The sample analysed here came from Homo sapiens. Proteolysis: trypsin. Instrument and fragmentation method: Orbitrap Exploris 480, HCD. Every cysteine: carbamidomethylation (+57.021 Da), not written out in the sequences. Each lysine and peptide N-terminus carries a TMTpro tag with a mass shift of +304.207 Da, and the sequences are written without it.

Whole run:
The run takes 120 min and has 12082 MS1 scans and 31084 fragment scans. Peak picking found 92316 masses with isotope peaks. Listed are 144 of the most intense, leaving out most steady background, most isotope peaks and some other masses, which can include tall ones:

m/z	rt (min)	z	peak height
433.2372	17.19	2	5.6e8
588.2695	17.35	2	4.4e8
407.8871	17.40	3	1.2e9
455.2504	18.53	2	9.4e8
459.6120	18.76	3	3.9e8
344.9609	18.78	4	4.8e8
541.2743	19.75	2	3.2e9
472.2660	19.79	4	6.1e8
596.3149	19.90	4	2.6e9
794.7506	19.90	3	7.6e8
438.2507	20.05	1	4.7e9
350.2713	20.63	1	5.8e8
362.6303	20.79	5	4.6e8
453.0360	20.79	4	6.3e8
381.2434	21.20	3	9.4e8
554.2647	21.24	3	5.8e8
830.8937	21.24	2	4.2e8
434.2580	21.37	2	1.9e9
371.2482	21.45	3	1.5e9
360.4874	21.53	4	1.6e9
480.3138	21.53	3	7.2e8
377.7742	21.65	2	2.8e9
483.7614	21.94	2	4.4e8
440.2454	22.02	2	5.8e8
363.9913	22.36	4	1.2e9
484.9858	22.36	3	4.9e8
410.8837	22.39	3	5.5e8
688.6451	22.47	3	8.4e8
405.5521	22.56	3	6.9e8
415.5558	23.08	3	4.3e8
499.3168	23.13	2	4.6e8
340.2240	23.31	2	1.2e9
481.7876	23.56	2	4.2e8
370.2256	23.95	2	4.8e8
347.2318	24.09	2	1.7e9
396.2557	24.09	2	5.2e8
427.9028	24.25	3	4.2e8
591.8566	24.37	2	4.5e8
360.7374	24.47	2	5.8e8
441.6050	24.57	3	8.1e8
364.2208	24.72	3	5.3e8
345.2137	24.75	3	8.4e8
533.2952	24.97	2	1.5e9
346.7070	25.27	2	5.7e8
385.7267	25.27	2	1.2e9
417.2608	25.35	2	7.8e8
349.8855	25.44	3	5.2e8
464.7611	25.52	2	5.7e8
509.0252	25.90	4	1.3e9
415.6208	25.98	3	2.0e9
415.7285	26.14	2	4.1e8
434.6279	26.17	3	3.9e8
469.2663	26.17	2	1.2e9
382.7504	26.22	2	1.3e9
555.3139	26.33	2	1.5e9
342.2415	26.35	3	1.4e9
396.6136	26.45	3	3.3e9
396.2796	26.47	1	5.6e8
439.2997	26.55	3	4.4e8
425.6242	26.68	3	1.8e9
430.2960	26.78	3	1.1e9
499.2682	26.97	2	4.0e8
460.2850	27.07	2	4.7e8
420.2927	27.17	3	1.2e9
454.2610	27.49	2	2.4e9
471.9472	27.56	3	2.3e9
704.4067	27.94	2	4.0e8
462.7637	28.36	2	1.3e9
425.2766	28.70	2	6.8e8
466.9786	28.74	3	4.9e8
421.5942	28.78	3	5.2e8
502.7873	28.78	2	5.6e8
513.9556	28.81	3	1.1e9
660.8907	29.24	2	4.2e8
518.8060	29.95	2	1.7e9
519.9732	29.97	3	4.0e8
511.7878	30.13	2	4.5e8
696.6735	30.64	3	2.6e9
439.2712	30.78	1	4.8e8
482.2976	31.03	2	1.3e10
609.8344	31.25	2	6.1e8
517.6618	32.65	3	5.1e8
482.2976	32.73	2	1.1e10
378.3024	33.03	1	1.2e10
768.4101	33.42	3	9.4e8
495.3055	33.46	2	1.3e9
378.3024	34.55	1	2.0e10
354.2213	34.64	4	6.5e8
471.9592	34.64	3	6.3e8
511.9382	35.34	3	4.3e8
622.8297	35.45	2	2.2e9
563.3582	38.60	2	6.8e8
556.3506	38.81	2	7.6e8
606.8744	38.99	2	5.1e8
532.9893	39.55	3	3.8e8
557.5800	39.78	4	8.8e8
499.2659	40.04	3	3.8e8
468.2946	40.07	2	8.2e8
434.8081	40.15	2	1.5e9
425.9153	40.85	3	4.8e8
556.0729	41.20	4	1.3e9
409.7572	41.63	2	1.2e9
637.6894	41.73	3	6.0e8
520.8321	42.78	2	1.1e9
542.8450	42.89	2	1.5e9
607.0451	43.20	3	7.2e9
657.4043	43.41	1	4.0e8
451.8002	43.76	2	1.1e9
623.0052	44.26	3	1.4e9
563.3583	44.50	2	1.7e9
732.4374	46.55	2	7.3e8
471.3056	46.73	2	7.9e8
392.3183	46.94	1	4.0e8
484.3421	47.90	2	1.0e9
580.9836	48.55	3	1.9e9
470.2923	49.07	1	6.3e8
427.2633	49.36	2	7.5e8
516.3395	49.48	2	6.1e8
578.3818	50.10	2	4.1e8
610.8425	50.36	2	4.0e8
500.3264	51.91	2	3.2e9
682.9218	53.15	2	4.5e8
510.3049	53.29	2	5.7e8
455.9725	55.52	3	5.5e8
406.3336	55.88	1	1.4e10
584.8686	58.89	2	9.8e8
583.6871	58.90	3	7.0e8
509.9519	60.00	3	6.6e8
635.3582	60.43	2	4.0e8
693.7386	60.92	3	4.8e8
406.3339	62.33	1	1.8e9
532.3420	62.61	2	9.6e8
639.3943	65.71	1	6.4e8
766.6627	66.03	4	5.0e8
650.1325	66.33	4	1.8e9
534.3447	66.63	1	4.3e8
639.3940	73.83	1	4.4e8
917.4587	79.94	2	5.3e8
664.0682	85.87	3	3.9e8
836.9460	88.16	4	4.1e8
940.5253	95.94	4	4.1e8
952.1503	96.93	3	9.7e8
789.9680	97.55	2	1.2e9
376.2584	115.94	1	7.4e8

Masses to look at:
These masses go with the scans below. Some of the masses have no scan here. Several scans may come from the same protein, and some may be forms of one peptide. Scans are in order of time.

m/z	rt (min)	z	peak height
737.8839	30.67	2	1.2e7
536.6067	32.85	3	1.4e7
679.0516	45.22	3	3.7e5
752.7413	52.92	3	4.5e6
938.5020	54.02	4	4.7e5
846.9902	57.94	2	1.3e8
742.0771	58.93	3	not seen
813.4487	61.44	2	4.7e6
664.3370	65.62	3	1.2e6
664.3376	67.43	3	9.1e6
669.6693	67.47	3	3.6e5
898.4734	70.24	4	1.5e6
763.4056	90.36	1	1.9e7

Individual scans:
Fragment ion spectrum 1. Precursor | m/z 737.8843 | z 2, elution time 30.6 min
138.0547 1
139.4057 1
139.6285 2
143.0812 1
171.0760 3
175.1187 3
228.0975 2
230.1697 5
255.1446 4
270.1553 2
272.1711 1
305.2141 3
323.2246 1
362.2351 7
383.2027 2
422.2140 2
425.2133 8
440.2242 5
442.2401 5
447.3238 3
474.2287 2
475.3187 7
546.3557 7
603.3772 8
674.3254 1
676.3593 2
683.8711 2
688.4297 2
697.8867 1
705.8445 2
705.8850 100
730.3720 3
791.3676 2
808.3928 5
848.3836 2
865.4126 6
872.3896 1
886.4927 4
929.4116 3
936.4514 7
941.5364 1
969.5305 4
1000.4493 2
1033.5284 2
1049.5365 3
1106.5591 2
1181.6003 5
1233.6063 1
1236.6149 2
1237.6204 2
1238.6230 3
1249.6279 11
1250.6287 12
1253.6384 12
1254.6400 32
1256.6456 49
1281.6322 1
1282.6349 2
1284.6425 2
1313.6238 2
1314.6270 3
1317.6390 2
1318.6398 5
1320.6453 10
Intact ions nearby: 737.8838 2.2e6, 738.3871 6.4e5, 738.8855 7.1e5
Top candidate: GLAGP(ox)P(ox)GM(ox)P(ox)GPR (prob. 0.75); or anything else (prob. 0.25)
Annotation:
m/z 175.12: y1+
m/z 255.14: y2-NH3+
m/z 272.17: y2+
m/z 305.21: cleaved tag
m/z 362.24: b1+
m/z 425.21: y4-NH3+
m/z 442.24: y4+
m/z 447.32: a2+
m/z 475.32: b2+
m/z 546.36: b3+
m/z 603.38: b4+
m/z 705.89: prec-CH4SO++
m/z 808.39: y8-CH4SO+
m/z 865.41: y9-CH4SO+
m/z 872.39: y8+
m/z 886.49: b7+
m/z 929.41: y9+
m/z 936.45: y10-CH4SO+
m/z 969.53: b8-CH4SO+
m/z 1000.45: y10+
m/z 1033.53: b8+
m/z 1049.54: y11-CH4SO+
m/z 1282.63: b11-H2O+

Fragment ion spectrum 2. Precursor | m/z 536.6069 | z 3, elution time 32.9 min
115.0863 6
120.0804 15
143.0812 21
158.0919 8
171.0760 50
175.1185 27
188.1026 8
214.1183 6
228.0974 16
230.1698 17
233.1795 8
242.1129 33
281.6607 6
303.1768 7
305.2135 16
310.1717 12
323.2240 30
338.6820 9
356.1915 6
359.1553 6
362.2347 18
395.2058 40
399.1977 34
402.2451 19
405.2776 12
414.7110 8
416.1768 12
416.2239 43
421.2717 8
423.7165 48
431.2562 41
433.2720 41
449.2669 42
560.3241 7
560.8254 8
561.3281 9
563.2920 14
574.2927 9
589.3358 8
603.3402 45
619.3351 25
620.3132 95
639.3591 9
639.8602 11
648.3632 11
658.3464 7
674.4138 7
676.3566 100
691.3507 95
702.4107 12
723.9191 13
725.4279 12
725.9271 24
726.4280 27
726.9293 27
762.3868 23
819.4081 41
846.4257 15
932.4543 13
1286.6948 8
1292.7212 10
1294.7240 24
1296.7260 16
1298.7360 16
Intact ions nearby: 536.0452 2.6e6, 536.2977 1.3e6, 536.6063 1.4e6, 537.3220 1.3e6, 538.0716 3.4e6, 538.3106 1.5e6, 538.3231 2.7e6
Top candidate: GSP(ox)GGP(ox)GAAGFP(ox)GAR (prob. 0.75); or anything else (prob. 0.25)
Annotation:
m/z 115.09: int AA-CO
m/z 120.08: F immonium
m/z 143.08: int AA
m/z 158.09: y1-NH3+
m/z 171.08: int P(ox)G
m/z 175.12: y1+
m/z 228.10: int P(ox)GG
m/z 242.11: int P(ox)GA
m/z 303.18: y3+
m/z 305.21: cleaved tag
m/z 362.23: b1+
m/z 399.20: y4-NH3+
m/z 416.22: y4+
m/z 421.27: a2+
m/z 431.26: b2-H2O+
m/z 449.27: b2+
m/z 563.29: y5+
m/z 619.34: b4+
m/z 620.31: y6+
m/z 648.36: a5+
m/z 658.35: b5-H2O+
m/z 676.36: b5+
m/z 691.35: y7+
m/z 762.39: y8+
m/z 819.41: y9+
m/z 846.43: b7+
m/z 932.45: y10+

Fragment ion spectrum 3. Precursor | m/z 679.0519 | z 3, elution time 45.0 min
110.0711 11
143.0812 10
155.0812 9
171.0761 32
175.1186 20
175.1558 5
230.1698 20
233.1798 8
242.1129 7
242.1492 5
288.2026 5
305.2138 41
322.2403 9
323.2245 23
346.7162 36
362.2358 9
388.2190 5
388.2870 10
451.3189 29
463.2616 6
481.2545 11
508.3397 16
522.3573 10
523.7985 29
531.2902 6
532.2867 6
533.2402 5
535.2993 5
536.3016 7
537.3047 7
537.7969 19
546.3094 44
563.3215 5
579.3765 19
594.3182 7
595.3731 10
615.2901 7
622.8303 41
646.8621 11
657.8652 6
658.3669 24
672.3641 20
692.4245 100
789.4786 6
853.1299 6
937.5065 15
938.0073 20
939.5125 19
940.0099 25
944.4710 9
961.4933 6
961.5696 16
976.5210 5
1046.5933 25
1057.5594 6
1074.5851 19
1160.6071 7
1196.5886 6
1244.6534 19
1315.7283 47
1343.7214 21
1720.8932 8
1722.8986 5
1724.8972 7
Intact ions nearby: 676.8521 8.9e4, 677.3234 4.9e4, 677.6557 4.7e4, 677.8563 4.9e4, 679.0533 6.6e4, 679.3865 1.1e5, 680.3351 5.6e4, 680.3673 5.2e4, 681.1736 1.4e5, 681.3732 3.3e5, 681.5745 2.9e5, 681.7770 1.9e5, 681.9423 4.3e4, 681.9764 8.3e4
Top candidate: GERGEAGIP(ox)GVP(ox)GAK (prob. 0.75); or anything else (prob. 0.25)
Annotation:
m/z 242.11: int P(ox)GA
m/z 242.15: int AGI
m/z 305.21: cleaved tag
m/z 346.72: y4++
m/z 362.24: b1+
m/z 451.32: y1+
m/z 481.25: b7++
m/z 522.36: y2+
m/z 537.80: b8++
m/z 579.38: y3+
m/z 594.32: b9++
m/z 622.83: b10++
m/z 657.87: y11-NH3++
m/z 672.36: b11++
m/z 692.42: y4+
m/z 944.47: b7-NH3+
m/z 961.49: b7+
m/z 961.57: y7+
m/z 1046.59: a8+
m/z 1057.56: b8-NH3+
m/z 1074.59: b8+
m/z 1244.65: b10+
m/z 1315.73: a11+
m/z 1343.72: b11+

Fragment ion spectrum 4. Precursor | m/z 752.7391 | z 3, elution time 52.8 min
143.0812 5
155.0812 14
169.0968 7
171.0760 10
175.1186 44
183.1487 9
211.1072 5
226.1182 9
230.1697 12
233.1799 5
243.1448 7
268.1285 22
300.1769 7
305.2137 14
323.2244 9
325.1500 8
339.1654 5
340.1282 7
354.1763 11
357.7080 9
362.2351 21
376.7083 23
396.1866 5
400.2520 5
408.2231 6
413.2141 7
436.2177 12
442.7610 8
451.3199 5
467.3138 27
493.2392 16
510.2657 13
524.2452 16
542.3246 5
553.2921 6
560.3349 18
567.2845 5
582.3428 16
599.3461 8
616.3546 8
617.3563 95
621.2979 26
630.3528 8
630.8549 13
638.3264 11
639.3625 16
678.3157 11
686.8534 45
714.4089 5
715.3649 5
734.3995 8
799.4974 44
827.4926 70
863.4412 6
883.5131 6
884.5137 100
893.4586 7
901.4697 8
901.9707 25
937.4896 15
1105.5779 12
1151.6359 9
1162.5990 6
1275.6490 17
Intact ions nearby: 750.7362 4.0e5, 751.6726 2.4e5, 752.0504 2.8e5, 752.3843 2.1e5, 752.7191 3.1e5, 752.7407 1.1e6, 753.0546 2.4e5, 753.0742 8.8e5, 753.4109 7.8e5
Top candidate: none found

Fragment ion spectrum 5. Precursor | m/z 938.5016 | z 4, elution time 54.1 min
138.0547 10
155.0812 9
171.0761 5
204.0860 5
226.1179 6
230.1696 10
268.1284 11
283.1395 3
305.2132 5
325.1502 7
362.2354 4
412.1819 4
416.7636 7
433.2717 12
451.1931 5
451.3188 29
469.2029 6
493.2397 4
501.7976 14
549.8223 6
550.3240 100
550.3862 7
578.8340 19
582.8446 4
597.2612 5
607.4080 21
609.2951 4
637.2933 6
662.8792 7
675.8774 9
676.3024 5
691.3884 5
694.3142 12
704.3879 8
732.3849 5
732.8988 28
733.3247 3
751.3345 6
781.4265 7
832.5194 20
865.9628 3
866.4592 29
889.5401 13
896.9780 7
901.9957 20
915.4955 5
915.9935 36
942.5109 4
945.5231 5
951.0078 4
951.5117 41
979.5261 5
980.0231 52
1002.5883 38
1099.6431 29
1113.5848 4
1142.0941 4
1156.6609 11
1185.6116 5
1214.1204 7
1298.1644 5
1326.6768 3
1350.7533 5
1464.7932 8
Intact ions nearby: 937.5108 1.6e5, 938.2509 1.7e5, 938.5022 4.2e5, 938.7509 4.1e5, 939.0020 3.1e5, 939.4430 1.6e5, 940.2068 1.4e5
Top candidate: GAP(ox)GEKGEGGPP(ox)GVAGPP(ox)GGSGPAGPP(ox)GPQGVK (prob. 0.65); or anything else (prob. 0.35)
Annotation:
m/z 155.08: int GP
m/z 171.08: int P(ox)G
m/z 226.12: int PQ
m/z 268.13: int GPP(ox)
m/z 283.14: int GPQ
m/z 305.21: cleaved tag
m/z 325.15: int GGPP(ox)
m/z 362.24: b1+
m/z 412.18: int PP(ox)GGS
m/z 416.76: y5++
m/z 433.27: b2+
m/z 451.32: y1+
m/z 469.20: int PP(ox)GGSG
m/z 493.24: int PP(ox)GPQ
m/z 501.80: y7++
m/z 550.32: y8++
m/z 550.39: y2+
m/z 578.83: y9++
m/z 582.84: b6++
m/z 607.41: y3+
m/z 662.88: y11++
m/z 675.88: b8++
m/z 691.39: y12++
m/z 704.39: b9++
m/z 732.38: b5+
m/z 732.90: b10++
m/z 781.43: b11++
m/z 832.52: y5+
m/z 866.46: b13++
m/z 889.54: y6+
m/z 896.98: y17++
m/z 915.99: b14++
m/z 942.51: b15-H2O++
m/z 951.51: b15++
m/z 980.02: b16++
m/z 1002.59: y7+
m/z 1099.64: y8+
m/z 1113.58: b19++
m/z 1142.09: b20++
m/z 1156.66: y9+
m/z 1185.61: b21++
m/z 1214.12: b22++
m/z 1298.16: b24++
m/z 1326.68: b25++
m/z 1350.75: b8+
m/z 1464.79: b10+

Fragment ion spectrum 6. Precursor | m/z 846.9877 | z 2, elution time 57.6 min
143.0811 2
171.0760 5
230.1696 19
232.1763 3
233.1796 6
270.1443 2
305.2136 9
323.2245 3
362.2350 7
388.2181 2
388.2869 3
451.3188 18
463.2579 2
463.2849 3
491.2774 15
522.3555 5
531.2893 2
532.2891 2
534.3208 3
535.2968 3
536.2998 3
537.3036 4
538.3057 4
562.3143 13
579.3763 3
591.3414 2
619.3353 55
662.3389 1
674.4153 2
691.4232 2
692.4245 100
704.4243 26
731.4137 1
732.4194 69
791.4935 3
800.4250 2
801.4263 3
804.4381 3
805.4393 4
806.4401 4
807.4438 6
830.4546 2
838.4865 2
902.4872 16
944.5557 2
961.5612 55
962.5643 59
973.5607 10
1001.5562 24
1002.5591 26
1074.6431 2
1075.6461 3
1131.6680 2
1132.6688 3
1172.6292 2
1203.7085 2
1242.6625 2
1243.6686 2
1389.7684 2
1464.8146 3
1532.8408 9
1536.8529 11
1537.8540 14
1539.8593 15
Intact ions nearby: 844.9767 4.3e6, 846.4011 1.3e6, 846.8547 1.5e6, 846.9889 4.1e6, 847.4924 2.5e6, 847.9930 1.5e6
Top candidate: GEAGIP(ox)GVP(ox)GAK (prob. 0.75); or anything else (prob. 0.25)
Annotation:
m/z 143.08: int P(ox)G-CO
m/z 171.08: int P(ox)G
m/z 270.14: int P(ox)GV
m/z 305.21: cleaved tag
m/z 362.24: b1+
m/z 451.32: y1+
m/z 463.28: a2+
m/z 491.28: b2+
m/z 522.36: y2+
m/z 534.32: a3+
m/z 562.31: b3+
m/z 579.38: y3+
m/z 591.34: a4+
m/z 619.34: b4+
m/z 674.42: y4-H2O+
m/z 692.42: y4+
m/z 704.42: a5+
m/z 732.42: b5+
m/z 791.49: y5+
m/z 902.49: b7+
m/z 961.56: y7+
m/z 962.56: y7+ M+1
m/z 973.56: a8+
m/z 1001.56: b8+
m/z 1002.56: b8+ M+1
m/z 1074.64: y8+
m/z 1131.67: y9+
m/z 1242.66: b11+

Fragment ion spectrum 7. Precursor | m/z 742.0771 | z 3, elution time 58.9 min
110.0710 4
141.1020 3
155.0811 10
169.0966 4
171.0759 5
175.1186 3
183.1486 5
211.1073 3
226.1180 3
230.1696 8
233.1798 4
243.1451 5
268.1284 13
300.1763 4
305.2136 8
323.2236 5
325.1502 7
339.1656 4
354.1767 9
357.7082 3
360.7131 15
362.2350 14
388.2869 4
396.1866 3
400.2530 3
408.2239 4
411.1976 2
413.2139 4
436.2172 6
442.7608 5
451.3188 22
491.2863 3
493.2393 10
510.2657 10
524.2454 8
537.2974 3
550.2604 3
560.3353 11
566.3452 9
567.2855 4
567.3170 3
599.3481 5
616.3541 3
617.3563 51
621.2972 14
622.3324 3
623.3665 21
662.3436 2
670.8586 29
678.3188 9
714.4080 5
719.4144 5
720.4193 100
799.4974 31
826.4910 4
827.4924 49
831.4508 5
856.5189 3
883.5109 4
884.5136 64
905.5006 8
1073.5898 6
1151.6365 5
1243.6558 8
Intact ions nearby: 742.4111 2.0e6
Top candidate: GPTGPIGPP(ox)GPAGQPGDK (prob. 0.75); or anything else (prob. 0.25)
Annotation:
m/z 141.10: int PA-CO
m/z 155.08: int GP
m/z 169.10: int PA
m/z 171.08: int P(ox)G
m/z 211.11: int PP(ox)
m/z 226.12: int QP
m/z 268.13: int GPP(ox)
m/z 305.21: cleaved tag
m/z 325.15: int GPP(ox)G
m/z 339.17: int P(ox)GPA
m/z 354.18: int PAGQ
m/z 360.71: y4++
m/z 362.24: b1+
m/z 396.19: int P(ox)GPAG
m/z 436.22: int PP(ox)GPA
m/z 451.32: y1+
m/z 493.24: int PP(ox)GPAG
m/z 524.25: int P(ox)GPAGQ
m/z 537.30: y8++
m/z 560.34: b3+
m/z 566.35: y2+
m/z 599.35: b4-H2O+
m/z 617.36: b4+
m/z 622.33: y10++
m/z 623.37: y3+
m/z 662.34: y11-NH3++
m/z 670.86: y11++
m/z 714.41: b5+
m/z 720.42: y4+
m/z 799.50: a6+
m/z 827.49: b6+
m/z 831.45: y5-NH3+
m/z 856.52: a7+
m/z 884.51: b7+
m/z 905.50: y6+
m/z 1073.59: y8+
m/z 1151.64: b10+
m/z 1243.66: y10+

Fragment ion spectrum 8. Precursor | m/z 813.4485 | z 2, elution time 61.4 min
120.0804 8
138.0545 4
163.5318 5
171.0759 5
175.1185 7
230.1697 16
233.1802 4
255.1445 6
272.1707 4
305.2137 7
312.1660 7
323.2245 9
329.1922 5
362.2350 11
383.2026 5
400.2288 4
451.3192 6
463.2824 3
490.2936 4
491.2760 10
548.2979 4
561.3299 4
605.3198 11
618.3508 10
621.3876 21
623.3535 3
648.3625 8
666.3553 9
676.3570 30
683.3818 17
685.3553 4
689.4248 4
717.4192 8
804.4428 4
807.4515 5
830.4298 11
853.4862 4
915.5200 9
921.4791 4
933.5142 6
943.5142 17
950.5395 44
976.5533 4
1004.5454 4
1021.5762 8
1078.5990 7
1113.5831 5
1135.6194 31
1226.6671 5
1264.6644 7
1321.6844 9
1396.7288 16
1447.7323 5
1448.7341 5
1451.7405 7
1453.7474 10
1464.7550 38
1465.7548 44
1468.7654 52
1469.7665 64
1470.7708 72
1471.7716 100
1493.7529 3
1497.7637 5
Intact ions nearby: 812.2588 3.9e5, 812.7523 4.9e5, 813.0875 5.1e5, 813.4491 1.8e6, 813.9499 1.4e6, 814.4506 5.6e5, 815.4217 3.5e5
Top candidate: GEGGAPGLP(ox)GIAGPR (prob. 0.75); or anything else (prob. 0.25)
Annotation:
m/z 175.12: y1+
m/z 255.14: y2-NH3+
m/z 272.17: y2+
m/z 305.21: cleaved tag
m/z 312.17: y3-NH3+
m/z 329.19: y3+
m/z 362.24: b1+
m/z 383.20: y4-NH3+
m/z 400.23: y4+
m/z 463.28: a2+
m/z 491.28: b2+
m/z 548.30: b3+
m/z 605.32: b4+
m/z 648.36: a5+
m/z 666.36: y7-NH3+
m/z 676.36: b5+
m/z 683.38: y7+
m/z 804.44: prec-H2O++
m/z 830.43: b7+
m/z 853.49: y9+
m/z 915.52: a8+
m/z 933.51: y10-NH3+
m/z 943.51: b8+
m/z 950.54: y10+
m/z 1004.55: y11-NH3+
m/z 1021.58: y11+
m/z 1078.60: y12+
m/z 1113.58: b10+
m/z 1135.62: y13+
m/z 1226.67: b11+
m/z 1264.66: y14+

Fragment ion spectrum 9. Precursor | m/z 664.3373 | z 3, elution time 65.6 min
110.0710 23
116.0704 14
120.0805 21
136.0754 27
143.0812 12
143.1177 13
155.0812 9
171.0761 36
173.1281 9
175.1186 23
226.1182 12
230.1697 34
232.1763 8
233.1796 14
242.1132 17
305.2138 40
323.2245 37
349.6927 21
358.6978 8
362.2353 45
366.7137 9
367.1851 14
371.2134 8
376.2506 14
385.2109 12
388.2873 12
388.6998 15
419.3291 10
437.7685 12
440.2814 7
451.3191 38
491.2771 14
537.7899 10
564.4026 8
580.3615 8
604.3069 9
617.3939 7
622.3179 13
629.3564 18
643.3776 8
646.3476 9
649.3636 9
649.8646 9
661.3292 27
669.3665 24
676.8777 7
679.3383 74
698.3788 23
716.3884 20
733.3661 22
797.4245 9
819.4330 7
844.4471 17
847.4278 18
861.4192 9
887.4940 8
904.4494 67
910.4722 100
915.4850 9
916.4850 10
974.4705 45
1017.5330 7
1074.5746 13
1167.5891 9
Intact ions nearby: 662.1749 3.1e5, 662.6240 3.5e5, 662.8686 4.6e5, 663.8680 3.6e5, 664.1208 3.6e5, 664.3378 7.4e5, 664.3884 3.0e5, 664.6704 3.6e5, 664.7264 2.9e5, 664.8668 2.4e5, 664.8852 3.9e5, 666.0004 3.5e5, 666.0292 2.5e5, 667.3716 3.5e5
Top candidate: GEMGPAGIP(ox)GAP(ox)GLM(ox)GAR (prob. 0.75); or anything else (prob. 0.25)
Annotation:
m/z 175.12: y1+
m/z 226.12: int GPA
m/z 242.11: int P(ox)GA
m/z 305.21: cleaved tag
m/z 362.24: b1+
m/z 367.19: y7++
m/z 491.28: b2+
m/z 604.31: b3-H2O+
m/z 622.32: b3+
m/z 661.33: b4-H2O+
m/z 669.37: y7-CH4SO+
m/z 679.34: b4+
m/z 733.37: y7+
m/z 797.42: y9-CH4SO+
m/z 819.43: a6+
m/z 847.43: b6+
m/z 861.42: y9+
m/z 904.45: b7+
m/z 910.47: y10-CH4SO+
m/z 974.47: y10+
m/z 1017.53: b8+

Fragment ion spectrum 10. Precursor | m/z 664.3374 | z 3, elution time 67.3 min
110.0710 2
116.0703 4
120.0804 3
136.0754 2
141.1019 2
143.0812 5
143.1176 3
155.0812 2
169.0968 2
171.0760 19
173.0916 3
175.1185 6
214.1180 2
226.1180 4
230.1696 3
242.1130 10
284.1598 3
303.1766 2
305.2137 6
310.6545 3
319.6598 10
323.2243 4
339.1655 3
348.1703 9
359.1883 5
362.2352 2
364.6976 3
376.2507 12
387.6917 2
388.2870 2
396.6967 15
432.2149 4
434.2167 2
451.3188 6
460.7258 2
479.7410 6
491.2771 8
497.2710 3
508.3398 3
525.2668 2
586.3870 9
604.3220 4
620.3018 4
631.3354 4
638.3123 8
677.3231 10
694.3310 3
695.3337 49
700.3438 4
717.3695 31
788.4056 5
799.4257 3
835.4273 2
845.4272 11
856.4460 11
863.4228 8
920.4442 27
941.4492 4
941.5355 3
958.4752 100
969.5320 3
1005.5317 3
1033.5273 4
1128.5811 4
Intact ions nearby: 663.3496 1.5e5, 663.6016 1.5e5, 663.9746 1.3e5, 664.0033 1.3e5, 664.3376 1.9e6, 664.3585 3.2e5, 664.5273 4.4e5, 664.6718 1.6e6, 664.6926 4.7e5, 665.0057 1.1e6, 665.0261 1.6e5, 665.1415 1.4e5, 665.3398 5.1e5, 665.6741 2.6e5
Top candidate: GEM(ox)GPAGIP(ox)GAP(ox)GLMGAR (prob. 0.75); or anything else (prob. 0.25)
Annotation:
m/z 141.10: int PA-CO
m/z 143.08: int P(ox)G-CO
m/z 155.08: int GP
m/z 169.10: int PA
m/z 171.08: int P(ox)G
m/z 175.12: y1+
m/z 226.12: int GPA
m/z 242.11: int P(ox)GA
m/z 284.16: int GIP(ox)
m/z 303.18: y3+
m/z 305.21: cleaved tag
m/z 359.19: y7++
m/z 362.24: b1+
m/z 434.22: y4+
m/z 479.74: y10++
m/z 491.28: b2+
m/z 525.27: int P(ox)GAP(ox)GL
m/z 604.32: y6+
m/z 620.30: b3-H2O+
m/z 631.34: b4-CH4SO+
m/z 638.31: b3+
m/z 677.32: b4-H2O+
m/z 695.33: b4+
m/z 700.34: y7-NH3+
m/z 717.37: y7+
m/z 788.41: y8+
m/z 799.43: b6-CH4SO+
m/z 835.43: a6+
m/z 845.43: y9+
m/z 856.45: b7-CH4SO+
m/z 863.42: b6+
m/z 920.44: b7+
m/z 941.45: y10-NH3+
m/z 958.48: y10+
m/z 969.53: b8-CH4SO+
m/z 1005.53: a8+
m/z 1033.53: b8+
m/z 1128.58: y12+

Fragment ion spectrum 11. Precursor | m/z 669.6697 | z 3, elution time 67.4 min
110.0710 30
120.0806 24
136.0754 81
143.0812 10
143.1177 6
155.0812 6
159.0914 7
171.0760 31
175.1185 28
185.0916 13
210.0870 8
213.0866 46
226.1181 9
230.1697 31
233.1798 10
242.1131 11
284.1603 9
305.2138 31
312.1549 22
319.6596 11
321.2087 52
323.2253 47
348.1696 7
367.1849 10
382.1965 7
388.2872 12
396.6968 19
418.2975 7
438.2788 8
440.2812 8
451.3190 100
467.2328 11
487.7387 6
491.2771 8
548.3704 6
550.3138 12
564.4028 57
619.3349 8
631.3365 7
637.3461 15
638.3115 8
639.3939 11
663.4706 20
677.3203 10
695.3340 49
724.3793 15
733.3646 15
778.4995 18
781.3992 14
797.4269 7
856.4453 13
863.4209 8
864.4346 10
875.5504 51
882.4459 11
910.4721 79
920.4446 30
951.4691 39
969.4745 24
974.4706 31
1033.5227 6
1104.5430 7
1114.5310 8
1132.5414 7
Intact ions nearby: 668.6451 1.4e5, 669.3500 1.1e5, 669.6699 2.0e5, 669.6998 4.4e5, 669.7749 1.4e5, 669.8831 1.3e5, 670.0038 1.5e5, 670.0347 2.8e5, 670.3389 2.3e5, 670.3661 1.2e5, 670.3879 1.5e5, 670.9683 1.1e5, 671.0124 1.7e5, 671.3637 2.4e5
Top candidate: GEM(ox)GPAGIP(ox)GAP(ox)GLM(ox)GAR (prob. 0.40); or anything else (prob. 0.60)
Annotation:
m/z 175.12: y1+
m/z 305.21: cleaved tag
m/z 367.18: y7++
m/z 487.74: y10++
m/z 491.28: b2+
m/z 631.34: b4-CH4SO+
m/z 638.31: b3+
m/z 677.32: b4-H2O+
m/z 695.33: b4+
m/z 733.36: y7+
m/z 797.43: y9-CH4SO+
m/z 856.45: b7-CH4SO+
m/z 863.42: b6+
m/z 910.47: y10-CH4SO+
m/z 920.44: b7+
m/z 974.47: y10+
m/z 1033.52: b8+

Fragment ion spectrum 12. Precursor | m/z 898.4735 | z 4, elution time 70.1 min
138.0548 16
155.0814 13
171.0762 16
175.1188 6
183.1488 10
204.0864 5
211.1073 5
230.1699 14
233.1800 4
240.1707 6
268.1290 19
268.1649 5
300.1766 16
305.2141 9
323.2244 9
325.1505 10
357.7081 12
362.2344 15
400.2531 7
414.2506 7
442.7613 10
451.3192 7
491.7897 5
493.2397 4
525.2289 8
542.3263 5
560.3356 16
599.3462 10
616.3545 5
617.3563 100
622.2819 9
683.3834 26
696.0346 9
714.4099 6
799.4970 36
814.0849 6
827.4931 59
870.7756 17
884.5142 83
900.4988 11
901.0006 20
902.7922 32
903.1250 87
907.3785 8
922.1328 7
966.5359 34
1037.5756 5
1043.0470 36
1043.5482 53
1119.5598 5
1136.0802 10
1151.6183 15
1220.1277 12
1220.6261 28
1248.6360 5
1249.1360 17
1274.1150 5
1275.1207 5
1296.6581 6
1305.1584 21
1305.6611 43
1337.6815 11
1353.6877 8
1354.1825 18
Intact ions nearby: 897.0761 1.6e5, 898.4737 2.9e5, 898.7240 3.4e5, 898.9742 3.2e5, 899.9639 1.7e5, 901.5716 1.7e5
Top candidate: GPTGPIGP(ox)P(ox)GP(ox)AGQP(ox)GDKGEGGAP(ox)GLP(ox)GIAGPR (prob. 0.30); or anything else (prob. 0.70)
Annotation:
m/z 155.08: int GP
m/z 171.08: int GP(ox)
m/z 175.12: y1+
m/z 268.16: int GPI
m/z 305.21: cleaved tag
m/z 362.23: b1+
m/z 525.23: int P(ox)P(ox)GP(ox)AG
m/z 542.33: b3-H2O+
m/z 560.34: b3+
m/z 599.35: b4-H2O+
m/z 617.36: b4+
m/z 683.38: y7+
m/z 714.41: b5+
m/z 799.50: a6+
m/z 827.49: b6+
m/z 884.51: b7+
m/z 903.13: y26+++
m/z 922.13: y27+++
m/z 966.54: y10+
m/z 1037.58: y11+
m/z 1151.62: y13+
m/z 1220.63: b20++
m/z 1249.14: b21++
m/z 1337.68: y15+
m/z 1354.18: y26++

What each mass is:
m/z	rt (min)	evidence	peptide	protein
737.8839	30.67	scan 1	GLAGP(ox)P(ox)GM(ox)P(ox)GPR (uncertain)	COL3A1, if the peptide is right
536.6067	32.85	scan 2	GSP(ox)GGP(ox)GAAGFP(ox)GAR (uncertain)	COL3A1, if the peptide is right
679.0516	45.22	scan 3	GERGEAGIP(ox)GVP(ox)GAK (uncertain)	COL3A1, if the peptide is right
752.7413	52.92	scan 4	unknown	-
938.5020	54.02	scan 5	GAP(ox)GEKGEGGPP(ox)GVAGPP(ox)GGSGPAGPP(ox)GPQGVK (uncertain)	COL3A1, if the peptide is right
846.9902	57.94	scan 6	GEAGIP(ox)GVP(ox)GAK (uncertain)	COL3A1, if the peptide is right
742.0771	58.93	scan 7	GPTGPIGPP(ox)GPAGQPGDK (uncertain)	COL3A1, if the peptide is right
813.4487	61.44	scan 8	GEGGAPGLP(ox)GIAGPR (uncertain)	COL3A1, if the peptide is right
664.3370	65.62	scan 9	GEMGPAGIP(ox)GAP(ox)GLM(ox)GAR (uncertain)	COL3A1, if the peptide is right
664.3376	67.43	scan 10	GEM(ox)GPAGIP(ox)GAP(ox)GLMGAR (uncertain)	COL3A1, if the peptide is right
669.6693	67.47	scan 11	GEM(ox)GPAGIP(ox)GAP(ox)GLM(ox)GAR (only a guess)	COL3A1, if the peptide is right
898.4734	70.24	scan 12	GPTGPIGP(ox)P(ox)GP(ox)AGQP(ox)GDKGEGGAP(ox)GLP(ox)GIAGPR (only a guess)	COL3A1, if the peptide is right
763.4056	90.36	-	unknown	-